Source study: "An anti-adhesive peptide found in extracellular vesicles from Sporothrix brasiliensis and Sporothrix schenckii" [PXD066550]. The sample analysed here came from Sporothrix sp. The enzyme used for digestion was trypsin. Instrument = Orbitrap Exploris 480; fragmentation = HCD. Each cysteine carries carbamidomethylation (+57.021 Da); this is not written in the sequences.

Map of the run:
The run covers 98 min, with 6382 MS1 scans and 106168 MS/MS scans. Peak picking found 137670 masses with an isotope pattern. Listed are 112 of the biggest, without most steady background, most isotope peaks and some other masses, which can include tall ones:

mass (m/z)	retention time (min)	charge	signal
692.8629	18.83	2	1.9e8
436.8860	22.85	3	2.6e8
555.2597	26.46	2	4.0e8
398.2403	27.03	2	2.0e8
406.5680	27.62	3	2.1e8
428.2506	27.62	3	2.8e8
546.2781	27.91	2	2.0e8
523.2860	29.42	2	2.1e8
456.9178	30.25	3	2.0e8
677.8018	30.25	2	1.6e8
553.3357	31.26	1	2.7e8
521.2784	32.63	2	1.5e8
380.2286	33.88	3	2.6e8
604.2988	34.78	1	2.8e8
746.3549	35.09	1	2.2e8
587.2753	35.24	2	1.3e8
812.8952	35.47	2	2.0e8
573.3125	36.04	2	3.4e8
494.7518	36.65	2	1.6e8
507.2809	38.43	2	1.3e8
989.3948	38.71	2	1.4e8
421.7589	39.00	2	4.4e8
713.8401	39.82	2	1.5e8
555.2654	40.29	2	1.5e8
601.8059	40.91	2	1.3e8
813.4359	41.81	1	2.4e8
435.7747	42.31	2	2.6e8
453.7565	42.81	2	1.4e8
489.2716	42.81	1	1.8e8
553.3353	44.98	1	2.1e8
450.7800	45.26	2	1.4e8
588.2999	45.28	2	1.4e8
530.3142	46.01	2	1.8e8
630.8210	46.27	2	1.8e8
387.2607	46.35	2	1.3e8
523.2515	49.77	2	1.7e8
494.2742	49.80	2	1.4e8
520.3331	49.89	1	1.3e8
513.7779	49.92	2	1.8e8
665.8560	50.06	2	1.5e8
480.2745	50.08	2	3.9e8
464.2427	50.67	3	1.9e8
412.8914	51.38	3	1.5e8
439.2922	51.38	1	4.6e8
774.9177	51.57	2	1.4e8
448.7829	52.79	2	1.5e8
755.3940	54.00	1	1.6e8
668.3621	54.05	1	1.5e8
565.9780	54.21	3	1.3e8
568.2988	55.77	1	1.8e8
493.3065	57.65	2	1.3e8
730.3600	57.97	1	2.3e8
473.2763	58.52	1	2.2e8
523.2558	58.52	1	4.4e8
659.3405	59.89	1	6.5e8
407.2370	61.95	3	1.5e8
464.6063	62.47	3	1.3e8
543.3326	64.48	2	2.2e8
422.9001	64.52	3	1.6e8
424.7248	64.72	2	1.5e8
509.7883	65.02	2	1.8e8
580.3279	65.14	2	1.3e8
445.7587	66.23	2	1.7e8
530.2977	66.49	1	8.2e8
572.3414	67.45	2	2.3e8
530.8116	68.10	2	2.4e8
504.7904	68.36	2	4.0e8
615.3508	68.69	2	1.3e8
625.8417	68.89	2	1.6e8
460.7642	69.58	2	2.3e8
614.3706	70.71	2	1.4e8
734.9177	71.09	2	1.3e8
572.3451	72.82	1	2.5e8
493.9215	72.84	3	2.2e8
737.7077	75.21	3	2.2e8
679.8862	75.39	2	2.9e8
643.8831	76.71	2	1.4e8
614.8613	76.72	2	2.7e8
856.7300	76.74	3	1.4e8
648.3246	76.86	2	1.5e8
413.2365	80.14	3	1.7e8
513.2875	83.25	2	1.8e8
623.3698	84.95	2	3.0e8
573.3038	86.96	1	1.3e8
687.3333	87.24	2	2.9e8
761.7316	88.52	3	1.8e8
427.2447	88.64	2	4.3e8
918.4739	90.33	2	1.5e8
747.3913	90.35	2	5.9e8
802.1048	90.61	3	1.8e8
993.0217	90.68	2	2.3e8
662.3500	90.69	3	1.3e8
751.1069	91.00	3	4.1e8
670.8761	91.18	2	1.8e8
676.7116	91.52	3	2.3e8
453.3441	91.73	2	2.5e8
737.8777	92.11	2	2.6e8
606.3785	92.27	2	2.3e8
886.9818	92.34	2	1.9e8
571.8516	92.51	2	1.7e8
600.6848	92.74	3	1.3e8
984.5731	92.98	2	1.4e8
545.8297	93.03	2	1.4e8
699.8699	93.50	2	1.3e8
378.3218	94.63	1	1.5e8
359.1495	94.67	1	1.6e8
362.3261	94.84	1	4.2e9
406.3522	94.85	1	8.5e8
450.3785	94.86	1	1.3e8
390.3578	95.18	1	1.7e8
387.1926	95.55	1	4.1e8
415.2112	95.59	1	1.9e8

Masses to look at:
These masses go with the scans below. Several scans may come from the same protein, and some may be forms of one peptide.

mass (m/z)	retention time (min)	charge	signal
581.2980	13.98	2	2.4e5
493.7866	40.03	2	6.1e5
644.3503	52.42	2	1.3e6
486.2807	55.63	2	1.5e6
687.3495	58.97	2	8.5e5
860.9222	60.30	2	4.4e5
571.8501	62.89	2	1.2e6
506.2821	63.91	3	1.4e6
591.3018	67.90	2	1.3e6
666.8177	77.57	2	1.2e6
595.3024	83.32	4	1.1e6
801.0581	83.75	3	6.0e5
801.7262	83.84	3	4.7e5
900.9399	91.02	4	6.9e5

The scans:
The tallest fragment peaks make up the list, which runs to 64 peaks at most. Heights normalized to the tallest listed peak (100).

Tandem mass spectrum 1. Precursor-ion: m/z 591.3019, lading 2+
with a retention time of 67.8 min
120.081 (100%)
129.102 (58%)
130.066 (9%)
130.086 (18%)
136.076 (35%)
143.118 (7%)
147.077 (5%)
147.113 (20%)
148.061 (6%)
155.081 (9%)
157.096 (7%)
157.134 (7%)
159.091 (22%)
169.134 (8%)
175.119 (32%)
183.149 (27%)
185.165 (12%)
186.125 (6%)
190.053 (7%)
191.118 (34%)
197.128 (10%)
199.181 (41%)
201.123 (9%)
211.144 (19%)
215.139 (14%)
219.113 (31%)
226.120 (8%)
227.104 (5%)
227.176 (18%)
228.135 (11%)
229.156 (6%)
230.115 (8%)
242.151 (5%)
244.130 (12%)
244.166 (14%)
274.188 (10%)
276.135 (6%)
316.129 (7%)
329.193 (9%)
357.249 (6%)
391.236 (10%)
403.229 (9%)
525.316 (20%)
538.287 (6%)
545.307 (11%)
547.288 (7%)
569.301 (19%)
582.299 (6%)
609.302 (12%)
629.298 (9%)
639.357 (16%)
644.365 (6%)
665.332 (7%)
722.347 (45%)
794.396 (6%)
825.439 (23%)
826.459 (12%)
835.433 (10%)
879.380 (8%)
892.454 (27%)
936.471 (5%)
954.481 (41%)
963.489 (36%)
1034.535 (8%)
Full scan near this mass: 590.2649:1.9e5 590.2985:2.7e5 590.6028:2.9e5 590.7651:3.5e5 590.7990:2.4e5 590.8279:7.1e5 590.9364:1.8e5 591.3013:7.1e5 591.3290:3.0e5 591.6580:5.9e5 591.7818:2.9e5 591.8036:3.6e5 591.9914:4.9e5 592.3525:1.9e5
Putative IDs:
1) FAAGLGFDEVR - confident, 99%
Peak assignments: 120.081 [imm. F]; 722.347 [y6]; 963.489 [y9]; 191.118 [a2]; 175.119 [y1]; 219.113 [b2]; 892.454 [y8]; 228.135 [GLG internal]; 835.433 [y7]; 274.188 [y2]; 403.229 [y3]; 1034.535 [y10]; 665.332 [y5]; 582.299 [precursor-18(2+)]; 242.151 [AGL internal]

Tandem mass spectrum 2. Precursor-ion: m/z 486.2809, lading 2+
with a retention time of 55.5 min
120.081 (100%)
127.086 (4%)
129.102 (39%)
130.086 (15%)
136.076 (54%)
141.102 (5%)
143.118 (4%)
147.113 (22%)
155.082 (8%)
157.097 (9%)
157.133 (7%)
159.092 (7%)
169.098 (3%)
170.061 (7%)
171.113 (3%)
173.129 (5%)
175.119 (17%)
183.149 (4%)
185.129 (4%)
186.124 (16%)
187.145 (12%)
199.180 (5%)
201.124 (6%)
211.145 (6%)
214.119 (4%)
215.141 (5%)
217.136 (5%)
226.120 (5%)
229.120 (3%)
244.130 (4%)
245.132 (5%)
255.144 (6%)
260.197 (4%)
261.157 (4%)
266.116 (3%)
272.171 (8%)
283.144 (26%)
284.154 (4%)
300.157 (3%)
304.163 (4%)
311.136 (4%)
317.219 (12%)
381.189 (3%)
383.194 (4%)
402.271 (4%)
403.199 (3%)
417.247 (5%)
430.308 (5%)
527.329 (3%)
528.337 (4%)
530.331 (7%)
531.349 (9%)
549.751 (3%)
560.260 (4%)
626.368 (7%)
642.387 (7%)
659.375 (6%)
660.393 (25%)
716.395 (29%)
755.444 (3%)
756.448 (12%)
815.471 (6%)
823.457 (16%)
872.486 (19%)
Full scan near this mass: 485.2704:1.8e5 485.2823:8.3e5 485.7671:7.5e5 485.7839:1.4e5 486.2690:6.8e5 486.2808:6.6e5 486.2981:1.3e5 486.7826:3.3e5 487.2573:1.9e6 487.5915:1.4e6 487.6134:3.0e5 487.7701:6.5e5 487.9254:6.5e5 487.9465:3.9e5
Putative IDs:
1) VGVGEILER - confident, 99%
Peak assignments: 129.102 [a2]; 716.395 [y6]; 872.486 [y8]; 175.119 [y1]; 157.097 [b2]; 530.331 [y4]; 659.375 [y5]; 815.471 [y7]; 417.247 [y3]; 304.163 [y2]; 214.119 [GVG internal]; 300.157 [GEI internal]

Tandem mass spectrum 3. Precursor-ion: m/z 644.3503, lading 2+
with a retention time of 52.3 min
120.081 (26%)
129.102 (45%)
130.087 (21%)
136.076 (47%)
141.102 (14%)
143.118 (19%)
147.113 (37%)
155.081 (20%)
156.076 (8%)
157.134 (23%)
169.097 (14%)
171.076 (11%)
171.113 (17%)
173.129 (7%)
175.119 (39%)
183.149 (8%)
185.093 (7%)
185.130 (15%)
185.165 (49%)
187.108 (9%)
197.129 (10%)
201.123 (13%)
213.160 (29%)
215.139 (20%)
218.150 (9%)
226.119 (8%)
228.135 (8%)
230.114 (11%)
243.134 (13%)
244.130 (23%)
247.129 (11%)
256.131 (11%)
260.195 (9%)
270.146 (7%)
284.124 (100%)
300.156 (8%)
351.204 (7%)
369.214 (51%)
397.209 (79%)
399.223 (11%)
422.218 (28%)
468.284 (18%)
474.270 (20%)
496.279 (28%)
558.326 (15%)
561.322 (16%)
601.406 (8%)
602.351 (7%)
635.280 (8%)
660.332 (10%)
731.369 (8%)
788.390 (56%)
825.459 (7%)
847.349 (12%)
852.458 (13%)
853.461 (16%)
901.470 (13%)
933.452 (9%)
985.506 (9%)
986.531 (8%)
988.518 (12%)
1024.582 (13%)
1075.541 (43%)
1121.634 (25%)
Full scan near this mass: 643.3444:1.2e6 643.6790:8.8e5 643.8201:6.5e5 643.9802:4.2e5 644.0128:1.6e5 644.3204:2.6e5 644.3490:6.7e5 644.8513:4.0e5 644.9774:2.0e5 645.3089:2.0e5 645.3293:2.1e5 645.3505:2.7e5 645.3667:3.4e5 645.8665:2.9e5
Putative IDs:
1) LVSSLGAADIGER - confident, 99%
Peak assignments: 788.390 [y8]; 369.214 [b4-18]; 185.165 [a2]; 1075.541 [y11]; 175.119 [y1]; 213.160 [b2]; 474.270 [y4]; 901.470 [y9]; 660.332 [y6]; 731.369 [y7]; 300.156 [ADI internal]

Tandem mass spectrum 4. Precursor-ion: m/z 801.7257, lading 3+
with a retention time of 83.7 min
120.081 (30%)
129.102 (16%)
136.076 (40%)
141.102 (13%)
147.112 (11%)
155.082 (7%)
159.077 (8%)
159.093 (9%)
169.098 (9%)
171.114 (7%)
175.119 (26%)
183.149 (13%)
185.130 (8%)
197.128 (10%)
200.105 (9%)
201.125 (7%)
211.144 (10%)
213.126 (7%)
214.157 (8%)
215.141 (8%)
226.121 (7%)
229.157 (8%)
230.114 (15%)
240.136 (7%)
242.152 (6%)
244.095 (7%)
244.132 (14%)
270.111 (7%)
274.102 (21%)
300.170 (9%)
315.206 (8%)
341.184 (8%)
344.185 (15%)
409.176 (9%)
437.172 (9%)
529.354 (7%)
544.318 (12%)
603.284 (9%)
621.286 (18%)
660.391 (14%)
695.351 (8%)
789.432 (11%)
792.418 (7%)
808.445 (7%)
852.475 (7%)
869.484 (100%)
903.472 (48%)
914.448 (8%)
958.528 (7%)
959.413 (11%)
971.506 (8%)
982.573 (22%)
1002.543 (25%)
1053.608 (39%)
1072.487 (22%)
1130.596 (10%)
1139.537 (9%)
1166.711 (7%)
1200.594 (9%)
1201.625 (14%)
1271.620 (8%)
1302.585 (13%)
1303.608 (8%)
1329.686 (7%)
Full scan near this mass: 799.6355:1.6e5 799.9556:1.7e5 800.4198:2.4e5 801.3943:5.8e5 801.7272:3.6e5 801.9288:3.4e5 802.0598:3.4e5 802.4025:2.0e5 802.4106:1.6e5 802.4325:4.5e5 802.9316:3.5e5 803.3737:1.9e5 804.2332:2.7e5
Putative IDs:
1) ASENYEHQIQAQVNEMQLIR at M+2 - confident, 98%
Peak assignments: 903.472 [y7]; 136.076 [imm. Y]; 175.119 [y1]; 1002.543 [y8]; 1072.487 [b9]; 1201.625 [y10]; 660.391 [y5]; 789.432 [y6]; 1130.596 [y9]; 159.077 [b2]; 270.111 [b3-18]; 1329.686 [y11]; 529.354 [y4]

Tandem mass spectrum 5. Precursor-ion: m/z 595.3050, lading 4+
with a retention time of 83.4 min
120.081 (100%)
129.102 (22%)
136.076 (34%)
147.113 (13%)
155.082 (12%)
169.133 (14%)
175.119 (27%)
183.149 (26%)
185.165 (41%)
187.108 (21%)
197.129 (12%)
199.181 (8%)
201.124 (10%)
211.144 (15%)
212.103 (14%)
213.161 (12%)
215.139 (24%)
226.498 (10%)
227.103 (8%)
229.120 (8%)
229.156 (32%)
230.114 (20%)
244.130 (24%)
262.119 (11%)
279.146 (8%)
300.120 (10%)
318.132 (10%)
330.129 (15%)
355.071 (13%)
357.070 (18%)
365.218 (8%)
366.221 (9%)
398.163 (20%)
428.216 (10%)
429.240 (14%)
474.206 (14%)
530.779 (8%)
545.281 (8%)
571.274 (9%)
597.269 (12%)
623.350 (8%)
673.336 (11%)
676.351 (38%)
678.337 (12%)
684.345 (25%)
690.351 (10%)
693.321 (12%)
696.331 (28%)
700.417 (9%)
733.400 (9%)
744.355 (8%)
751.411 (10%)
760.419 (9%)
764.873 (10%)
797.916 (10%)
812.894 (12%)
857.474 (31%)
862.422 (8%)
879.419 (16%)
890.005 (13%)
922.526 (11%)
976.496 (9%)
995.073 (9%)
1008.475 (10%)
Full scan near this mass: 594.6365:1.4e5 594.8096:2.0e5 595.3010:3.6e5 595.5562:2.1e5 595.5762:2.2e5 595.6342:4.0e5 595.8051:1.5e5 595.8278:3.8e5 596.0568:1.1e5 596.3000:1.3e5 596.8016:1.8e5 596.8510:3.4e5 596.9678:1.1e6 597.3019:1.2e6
Putative IDs:
1) VLDVDLVHTLQHESVVCCVR - confident, 99%
Peak assignments: 185.165 [a2]; 175.119 [y1]; 684.345 [y17(3+)]; 879.419 [y7]; 213.161 [b2]; 812.894 [y13(2+)]; 693.321 [y5]; 1008.475 [y8]; 862.422 [y14(2+)]; 744.355 [y12(2+)]

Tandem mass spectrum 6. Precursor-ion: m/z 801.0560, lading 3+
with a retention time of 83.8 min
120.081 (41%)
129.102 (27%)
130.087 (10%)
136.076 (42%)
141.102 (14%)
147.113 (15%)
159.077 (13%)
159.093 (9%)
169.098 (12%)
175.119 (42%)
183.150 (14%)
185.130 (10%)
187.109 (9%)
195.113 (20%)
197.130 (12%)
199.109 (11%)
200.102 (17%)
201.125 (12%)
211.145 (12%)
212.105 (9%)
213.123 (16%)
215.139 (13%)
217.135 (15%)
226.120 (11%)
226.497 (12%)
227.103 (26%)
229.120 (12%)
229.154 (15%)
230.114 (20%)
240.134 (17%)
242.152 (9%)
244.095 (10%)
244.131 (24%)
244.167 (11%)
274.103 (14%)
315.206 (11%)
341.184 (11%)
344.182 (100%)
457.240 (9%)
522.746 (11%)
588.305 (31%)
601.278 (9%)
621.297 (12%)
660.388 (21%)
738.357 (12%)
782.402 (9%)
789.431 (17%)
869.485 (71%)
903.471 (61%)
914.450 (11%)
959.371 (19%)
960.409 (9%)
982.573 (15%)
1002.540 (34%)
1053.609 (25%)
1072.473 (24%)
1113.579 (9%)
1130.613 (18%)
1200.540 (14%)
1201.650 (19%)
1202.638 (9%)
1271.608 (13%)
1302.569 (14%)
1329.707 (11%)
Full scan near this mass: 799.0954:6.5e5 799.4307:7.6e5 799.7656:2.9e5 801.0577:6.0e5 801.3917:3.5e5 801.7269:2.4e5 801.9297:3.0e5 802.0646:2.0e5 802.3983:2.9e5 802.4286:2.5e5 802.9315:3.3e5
Putative IDs:
1) ASENYEHQIQAQVNEMQLIR - confident, 99%
Peak assignments: 903.471 [y7]; 136.076 [imm. Y]; 175.119 [y1]; 1002.540 [y8]; 1072.473 [b9]; 660.388 [y5]; 959.371 [b8]; 1201.650 [y10]; 1130.613 [y9]; 789.431 [y6]; 1200.540 [b10]; 159.077 [b2]; 1329.707 [y11]; 1113.579 [y9-17]

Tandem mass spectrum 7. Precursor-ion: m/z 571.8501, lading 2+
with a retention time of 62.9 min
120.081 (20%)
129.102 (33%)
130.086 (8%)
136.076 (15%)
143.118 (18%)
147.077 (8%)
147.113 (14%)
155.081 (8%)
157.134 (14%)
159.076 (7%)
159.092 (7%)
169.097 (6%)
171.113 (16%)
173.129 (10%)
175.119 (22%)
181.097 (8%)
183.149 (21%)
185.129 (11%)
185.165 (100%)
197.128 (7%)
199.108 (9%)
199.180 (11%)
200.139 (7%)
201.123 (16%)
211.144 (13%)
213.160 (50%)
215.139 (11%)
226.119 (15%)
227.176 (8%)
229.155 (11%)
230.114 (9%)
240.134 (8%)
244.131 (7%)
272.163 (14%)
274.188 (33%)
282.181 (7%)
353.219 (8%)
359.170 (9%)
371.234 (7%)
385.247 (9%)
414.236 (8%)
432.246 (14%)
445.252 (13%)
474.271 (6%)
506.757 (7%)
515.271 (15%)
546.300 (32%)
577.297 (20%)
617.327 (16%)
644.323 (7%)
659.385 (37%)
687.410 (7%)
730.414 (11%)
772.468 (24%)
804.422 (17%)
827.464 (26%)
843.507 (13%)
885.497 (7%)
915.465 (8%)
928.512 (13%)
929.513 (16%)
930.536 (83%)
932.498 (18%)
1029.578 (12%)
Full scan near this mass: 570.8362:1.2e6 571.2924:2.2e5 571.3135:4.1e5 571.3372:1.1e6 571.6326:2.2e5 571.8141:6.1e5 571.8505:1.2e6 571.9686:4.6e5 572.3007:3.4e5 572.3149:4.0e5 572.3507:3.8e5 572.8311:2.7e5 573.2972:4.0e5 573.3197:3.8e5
Putative IDs:
1) LVSALLTGVNR - confident, 99%
Peak assignments: 185.165 [a2]; 930.536 [y9]; 213.160 [b2]; 659.385 [y6]; 546.300 [y5]; 772.468 [y7]; 175.119 [y1]; 272.163 [SAL internal]; 445.252 [y4]; 843.507 [y8]; 385.247 [SALL internal]; 353.219 [b4-18]; 282.181 [b3-18]; 371.234 [b4]

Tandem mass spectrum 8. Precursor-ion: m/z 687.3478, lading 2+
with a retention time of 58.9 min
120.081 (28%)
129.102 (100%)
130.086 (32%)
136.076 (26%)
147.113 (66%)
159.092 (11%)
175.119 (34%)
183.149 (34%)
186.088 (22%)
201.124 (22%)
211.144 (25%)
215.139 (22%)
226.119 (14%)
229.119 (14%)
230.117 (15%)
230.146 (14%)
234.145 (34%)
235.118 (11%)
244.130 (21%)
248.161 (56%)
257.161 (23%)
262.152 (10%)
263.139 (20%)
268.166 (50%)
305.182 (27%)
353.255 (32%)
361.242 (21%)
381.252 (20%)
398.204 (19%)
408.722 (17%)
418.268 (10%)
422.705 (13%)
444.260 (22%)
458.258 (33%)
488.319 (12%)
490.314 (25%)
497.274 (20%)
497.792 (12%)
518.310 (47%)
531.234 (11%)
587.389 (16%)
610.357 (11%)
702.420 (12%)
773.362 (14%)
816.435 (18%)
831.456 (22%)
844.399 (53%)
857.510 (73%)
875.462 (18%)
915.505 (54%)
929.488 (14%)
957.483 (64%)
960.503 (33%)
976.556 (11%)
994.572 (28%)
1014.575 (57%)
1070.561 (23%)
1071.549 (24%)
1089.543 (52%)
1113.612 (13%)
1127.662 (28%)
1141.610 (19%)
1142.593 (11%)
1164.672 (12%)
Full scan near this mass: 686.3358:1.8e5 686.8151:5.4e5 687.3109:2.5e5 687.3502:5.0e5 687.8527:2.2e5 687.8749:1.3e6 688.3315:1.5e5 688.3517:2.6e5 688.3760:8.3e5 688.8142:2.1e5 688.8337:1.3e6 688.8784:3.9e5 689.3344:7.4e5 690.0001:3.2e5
Putative IDs:
1) GAGVEEEDVLLSR - fairly confident, 90%
Peak assignments: 1089.543 [y9]; 175.119 [y1]; 960.503 [y8]; 186.088 [b3]; 831.456 [y7]; 587.389 [y5]; 702.420 [y6]; 488.319 [y4]; 262.152 [y2]

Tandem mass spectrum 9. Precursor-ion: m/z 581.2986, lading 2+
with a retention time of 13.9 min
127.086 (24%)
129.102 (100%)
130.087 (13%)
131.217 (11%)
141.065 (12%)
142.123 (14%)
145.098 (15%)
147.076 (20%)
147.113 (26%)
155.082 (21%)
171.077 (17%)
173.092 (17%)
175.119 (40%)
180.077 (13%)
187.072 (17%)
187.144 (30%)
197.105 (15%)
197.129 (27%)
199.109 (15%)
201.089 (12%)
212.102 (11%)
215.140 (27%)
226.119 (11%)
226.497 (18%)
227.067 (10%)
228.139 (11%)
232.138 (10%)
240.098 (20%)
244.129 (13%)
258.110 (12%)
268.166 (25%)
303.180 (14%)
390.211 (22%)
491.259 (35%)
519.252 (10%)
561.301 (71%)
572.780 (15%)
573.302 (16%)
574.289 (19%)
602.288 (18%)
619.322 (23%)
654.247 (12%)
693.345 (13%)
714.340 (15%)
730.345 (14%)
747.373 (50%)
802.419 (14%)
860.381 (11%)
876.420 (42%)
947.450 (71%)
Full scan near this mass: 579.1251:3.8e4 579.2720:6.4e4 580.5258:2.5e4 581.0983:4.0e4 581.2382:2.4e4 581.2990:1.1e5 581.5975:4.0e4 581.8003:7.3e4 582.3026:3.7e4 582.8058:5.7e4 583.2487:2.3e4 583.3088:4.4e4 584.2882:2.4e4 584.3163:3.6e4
Putative IDs:
1) LTAEQQTSAGR - confident, 99%
Peak assignments: 947.450 [y9]; 747.373 [y7]; 876.420 [y8]; 175.119 [y1]; 491.259 [y5]; 187.144 [a2]; 215.140 [b2]; 197.129 [b2-18]; 268.166 [b3-18]; 619.322 [y6]; 390.211 [y4]; 155.082 [TA-18 internal]; 240.098 [EQ-18 internal]; 602.288 [y6-17]; 173.092 [TA internal]; 572.780 [precursor-17(2+)]; 145.098 [TA-28 internal]; 730.345 [y7-17]; 303.180 [y3]; 201.089 [AE internal]; 258.110 [EQ internal]; 232.138 [y2]

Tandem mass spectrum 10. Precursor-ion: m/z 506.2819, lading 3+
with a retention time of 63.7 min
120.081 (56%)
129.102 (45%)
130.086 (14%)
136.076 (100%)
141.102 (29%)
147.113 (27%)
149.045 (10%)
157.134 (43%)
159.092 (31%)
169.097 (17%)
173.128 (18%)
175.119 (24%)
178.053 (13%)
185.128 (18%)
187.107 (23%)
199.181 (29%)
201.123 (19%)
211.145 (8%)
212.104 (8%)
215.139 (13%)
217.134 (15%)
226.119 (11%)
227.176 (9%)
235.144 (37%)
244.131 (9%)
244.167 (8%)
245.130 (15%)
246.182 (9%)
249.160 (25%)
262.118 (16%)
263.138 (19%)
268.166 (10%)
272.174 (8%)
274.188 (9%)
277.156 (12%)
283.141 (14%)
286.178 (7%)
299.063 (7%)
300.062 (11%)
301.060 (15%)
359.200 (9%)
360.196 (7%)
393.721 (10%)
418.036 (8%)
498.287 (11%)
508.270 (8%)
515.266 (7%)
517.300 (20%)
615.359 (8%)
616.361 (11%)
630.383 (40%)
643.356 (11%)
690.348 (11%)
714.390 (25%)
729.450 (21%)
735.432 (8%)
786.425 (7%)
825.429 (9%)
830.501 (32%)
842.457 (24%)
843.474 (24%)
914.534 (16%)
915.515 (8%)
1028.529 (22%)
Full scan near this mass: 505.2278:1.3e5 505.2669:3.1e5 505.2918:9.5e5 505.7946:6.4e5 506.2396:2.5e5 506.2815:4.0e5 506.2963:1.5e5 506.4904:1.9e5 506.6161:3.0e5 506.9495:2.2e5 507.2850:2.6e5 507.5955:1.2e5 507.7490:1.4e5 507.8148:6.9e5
Putative IDs:
1) SATVRQQAADLISR at M+1 - doubtful, 30%
Peak assignments: 842.457 [b8]; 175.119 [y1]; 1028.529 [b10]; 643.356 [b6]; 616.361 [a6 13C]; 825.429 [b8-17]; 615.359 [a6]

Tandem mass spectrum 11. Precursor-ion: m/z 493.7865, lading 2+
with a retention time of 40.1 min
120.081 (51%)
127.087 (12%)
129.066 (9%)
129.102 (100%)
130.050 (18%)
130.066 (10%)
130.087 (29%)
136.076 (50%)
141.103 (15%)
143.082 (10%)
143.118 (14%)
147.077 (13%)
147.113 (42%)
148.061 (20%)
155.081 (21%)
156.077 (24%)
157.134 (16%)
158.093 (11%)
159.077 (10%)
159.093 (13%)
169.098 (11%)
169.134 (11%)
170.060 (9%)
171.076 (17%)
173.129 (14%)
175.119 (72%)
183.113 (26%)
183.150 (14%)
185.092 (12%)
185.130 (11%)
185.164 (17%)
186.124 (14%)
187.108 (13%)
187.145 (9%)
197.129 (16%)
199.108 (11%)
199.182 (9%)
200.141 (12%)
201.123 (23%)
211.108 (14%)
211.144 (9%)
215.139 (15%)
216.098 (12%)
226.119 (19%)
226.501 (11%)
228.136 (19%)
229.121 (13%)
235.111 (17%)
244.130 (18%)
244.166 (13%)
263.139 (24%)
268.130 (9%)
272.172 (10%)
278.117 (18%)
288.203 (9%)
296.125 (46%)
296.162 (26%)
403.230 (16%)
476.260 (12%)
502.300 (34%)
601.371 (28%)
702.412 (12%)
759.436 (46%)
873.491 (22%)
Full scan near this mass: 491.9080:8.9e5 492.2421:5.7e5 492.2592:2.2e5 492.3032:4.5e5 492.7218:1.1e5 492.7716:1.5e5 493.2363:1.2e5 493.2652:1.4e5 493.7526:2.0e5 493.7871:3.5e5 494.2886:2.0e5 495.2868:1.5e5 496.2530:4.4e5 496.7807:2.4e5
Putative IDs:
1) LNGTVVLDR - confident, 99%
Peak assignments: 175.119 [y1]; 759.436 [y7]; 502.300 [y4]; 601.371 [y5]; 873.491 [y8]; 228.136 [b2]; 403.230 [y3]; 211.108 [b2-17]; 200.141 [a2]; 702.412 [y6]; 158.093 [y1-17]; 268.130 [b3-17]

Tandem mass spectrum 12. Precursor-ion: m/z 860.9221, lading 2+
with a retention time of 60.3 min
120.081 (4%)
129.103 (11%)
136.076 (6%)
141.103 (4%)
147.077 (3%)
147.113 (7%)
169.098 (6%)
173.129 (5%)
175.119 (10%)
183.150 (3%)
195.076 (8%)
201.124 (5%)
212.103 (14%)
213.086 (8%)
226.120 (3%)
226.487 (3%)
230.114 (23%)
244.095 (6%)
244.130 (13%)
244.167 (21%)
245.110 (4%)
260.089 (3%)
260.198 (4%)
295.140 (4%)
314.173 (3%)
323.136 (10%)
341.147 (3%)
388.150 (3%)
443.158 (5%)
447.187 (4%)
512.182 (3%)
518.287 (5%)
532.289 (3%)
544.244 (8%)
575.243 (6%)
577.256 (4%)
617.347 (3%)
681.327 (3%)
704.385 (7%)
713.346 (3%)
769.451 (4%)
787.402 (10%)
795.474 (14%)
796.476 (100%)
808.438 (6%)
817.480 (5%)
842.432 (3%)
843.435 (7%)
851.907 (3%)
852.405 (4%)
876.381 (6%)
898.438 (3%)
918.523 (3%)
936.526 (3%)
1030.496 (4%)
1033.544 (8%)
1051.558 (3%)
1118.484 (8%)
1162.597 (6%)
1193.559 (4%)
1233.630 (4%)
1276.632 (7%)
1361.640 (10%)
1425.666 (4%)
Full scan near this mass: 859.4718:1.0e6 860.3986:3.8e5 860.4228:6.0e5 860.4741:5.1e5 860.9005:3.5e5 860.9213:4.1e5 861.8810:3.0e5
Putative IDs:
1) LSDGANEDTLSVEELK at M+1 - fairly confident, 90%
Peak assignments: 129.103 [y1-18]; 1033.544 [y9]; 147.113 [y1]; 704.385 [y6]; 1276.632 [y11]; 1162.597 [y10]; 817.480 [y7]; 201.124 [b2]; 518.287 [y4]; 173.129 [a2]; 852.405 [precursor-17(2+) 13C]; 260.198 [y2]; 918.523 [y8]; 617.347 [y5]; 851.907 [precursor-17(2+)]

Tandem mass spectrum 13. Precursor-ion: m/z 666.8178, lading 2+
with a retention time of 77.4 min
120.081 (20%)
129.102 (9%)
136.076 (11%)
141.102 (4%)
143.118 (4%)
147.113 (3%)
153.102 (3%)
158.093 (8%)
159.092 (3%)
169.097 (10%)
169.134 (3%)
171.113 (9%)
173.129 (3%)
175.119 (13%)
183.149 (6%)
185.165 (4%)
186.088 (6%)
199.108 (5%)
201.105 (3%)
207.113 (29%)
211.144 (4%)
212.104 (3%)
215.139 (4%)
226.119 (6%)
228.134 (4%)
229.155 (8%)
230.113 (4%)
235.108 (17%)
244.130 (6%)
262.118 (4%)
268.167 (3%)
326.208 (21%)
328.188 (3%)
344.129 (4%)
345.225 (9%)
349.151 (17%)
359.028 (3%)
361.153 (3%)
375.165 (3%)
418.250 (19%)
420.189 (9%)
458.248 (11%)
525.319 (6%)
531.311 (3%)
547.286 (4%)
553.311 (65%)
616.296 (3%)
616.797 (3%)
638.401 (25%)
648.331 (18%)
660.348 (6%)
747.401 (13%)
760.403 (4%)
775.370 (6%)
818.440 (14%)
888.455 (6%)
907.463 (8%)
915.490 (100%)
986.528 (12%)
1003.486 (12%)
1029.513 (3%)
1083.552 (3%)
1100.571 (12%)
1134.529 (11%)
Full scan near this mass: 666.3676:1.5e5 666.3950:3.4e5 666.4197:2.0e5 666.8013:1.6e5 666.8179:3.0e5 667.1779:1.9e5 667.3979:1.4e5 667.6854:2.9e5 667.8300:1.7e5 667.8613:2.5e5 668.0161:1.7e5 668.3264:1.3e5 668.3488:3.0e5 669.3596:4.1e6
Putative IDs:
1) TPMDIDEGLWR - tentative, 55%
2) TPMDVEEGLWR - doubtful, 30%
More than one peptide fits the precursor and some of the fragments.
Peak assignments, assuming the first: 175.119 [y1]; 1003.486 [y8]; 1134.529 [y9]; 171.113 [a2]; 158.093 [y1-17]; 775.370 [y6]; 888.455 [y7]; 660.348 [y5]; 199.108 [b2]; 531.311 [y4]; 159.092 [imm. W]; 616.797 [y10(2+) 13C]; 616.296 [y10(2+)]

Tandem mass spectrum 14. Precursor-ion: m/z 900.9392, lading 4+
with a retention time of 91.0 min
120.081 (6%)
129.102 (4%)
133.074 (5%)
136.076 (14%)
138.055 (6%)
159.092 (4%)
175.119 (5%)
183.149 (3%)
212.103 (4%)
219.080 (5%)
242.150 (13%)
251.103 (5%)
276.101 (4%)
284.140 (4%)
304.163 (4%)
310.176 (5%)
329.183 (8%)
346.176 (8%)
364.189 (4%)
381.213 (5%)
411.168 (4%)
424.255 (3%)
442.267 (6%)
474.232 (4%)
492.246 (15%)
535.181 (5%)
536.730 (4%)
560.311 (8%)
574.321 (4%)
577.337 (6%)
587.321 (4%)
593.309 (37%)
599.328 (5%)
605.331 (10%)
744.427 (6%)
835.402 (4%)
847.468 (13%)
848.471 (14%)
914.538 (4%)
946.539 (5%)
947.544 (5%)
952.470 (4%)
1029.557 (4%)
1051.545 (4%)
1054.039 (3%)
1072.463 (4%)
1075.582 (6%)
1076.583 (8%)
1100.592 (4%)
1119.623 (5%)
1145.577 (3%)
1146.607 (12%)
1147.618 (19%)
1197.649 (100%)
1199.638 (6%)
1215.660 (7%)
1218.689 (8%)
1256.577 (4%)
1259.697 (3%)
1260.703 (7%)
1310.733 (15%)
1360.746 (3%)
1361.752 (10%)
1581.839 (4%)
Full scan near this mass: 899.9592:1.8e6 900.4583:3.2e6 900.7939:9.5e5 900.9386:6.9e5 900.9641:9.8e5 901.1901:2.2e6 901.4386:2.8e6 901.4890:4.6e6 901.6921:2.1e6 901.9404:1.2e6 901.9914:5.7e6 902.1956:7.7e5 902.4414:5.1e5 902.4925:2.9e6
Putative IDs: none found

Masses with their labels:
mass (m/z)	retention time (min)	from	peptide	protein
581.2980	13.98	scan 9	LTAEQQTSAGR	NOP12
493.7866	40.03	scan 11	LNGTVVLDR	NOP12
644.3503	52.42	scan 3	LVSSLGAADIGER	prp10
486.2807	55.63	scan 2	VGVGEILER	a variant or close relative of prp10
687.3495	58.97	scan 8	GAGVEEEDVLLSR	prp10
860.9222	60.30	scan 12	LSDGANEDTLSVEELK at M+1	a variant or close relative of prp10
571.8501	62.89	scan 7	LVSALLTGVNR	MAK21
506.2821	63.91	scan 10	SATVRQQAADLISR at M+1 (only a guess)	prp10, if the peptide is right
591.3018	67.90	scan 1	FAAGLGFDEVR	MAK21
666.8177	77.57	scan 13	TPMDIDEGLWR (uncertain)	NOP12, if the peptide is right
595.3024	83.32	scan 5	VLDVDLVHTLQHESVVCCVR	TUP1
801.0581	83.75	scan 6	ASENYEHQIQAQVNEMQLIR	a variant or close relative of TUP1
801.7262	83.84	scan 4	ASENYEHQIQAQVNEMQLIR at M+2	a variant or close relative of TUP1
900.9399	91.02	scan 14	not assigned	-

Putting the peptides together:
- Scans 1 and 7: 2 peptides of RNA-binding ribosome biosynthesis protein mak21 (MAK21, A0ABP0CPC5, Sporothrix eucalyptigena). These scans cover residues 163-173 and 628-638 of its 1143 residues.
- Scans 2, 3, 8 and 12: 4 peptides of U2 snRNP component prp10 (prp10, A0ABP0BTD7, Sporothrix eucalyptigena) or of its close relatives. Scan 10 may belong here too.
- Scans 4, 5 and 6: 2 peptides of Proteinral transcription repressor (TUP1, A0ABP0CZZ4, Sporothrix eucalyptigena) or of its close relatives.
- Scans 9 and 11: 2 peptides of Nucleolar protein 12 (NOP12, A0ABP0B5Y3, Sporothrix eucalyptigena). These scans cover residues 335-343 and 523-533 of its 615 residues. Scan 13 may belong here too.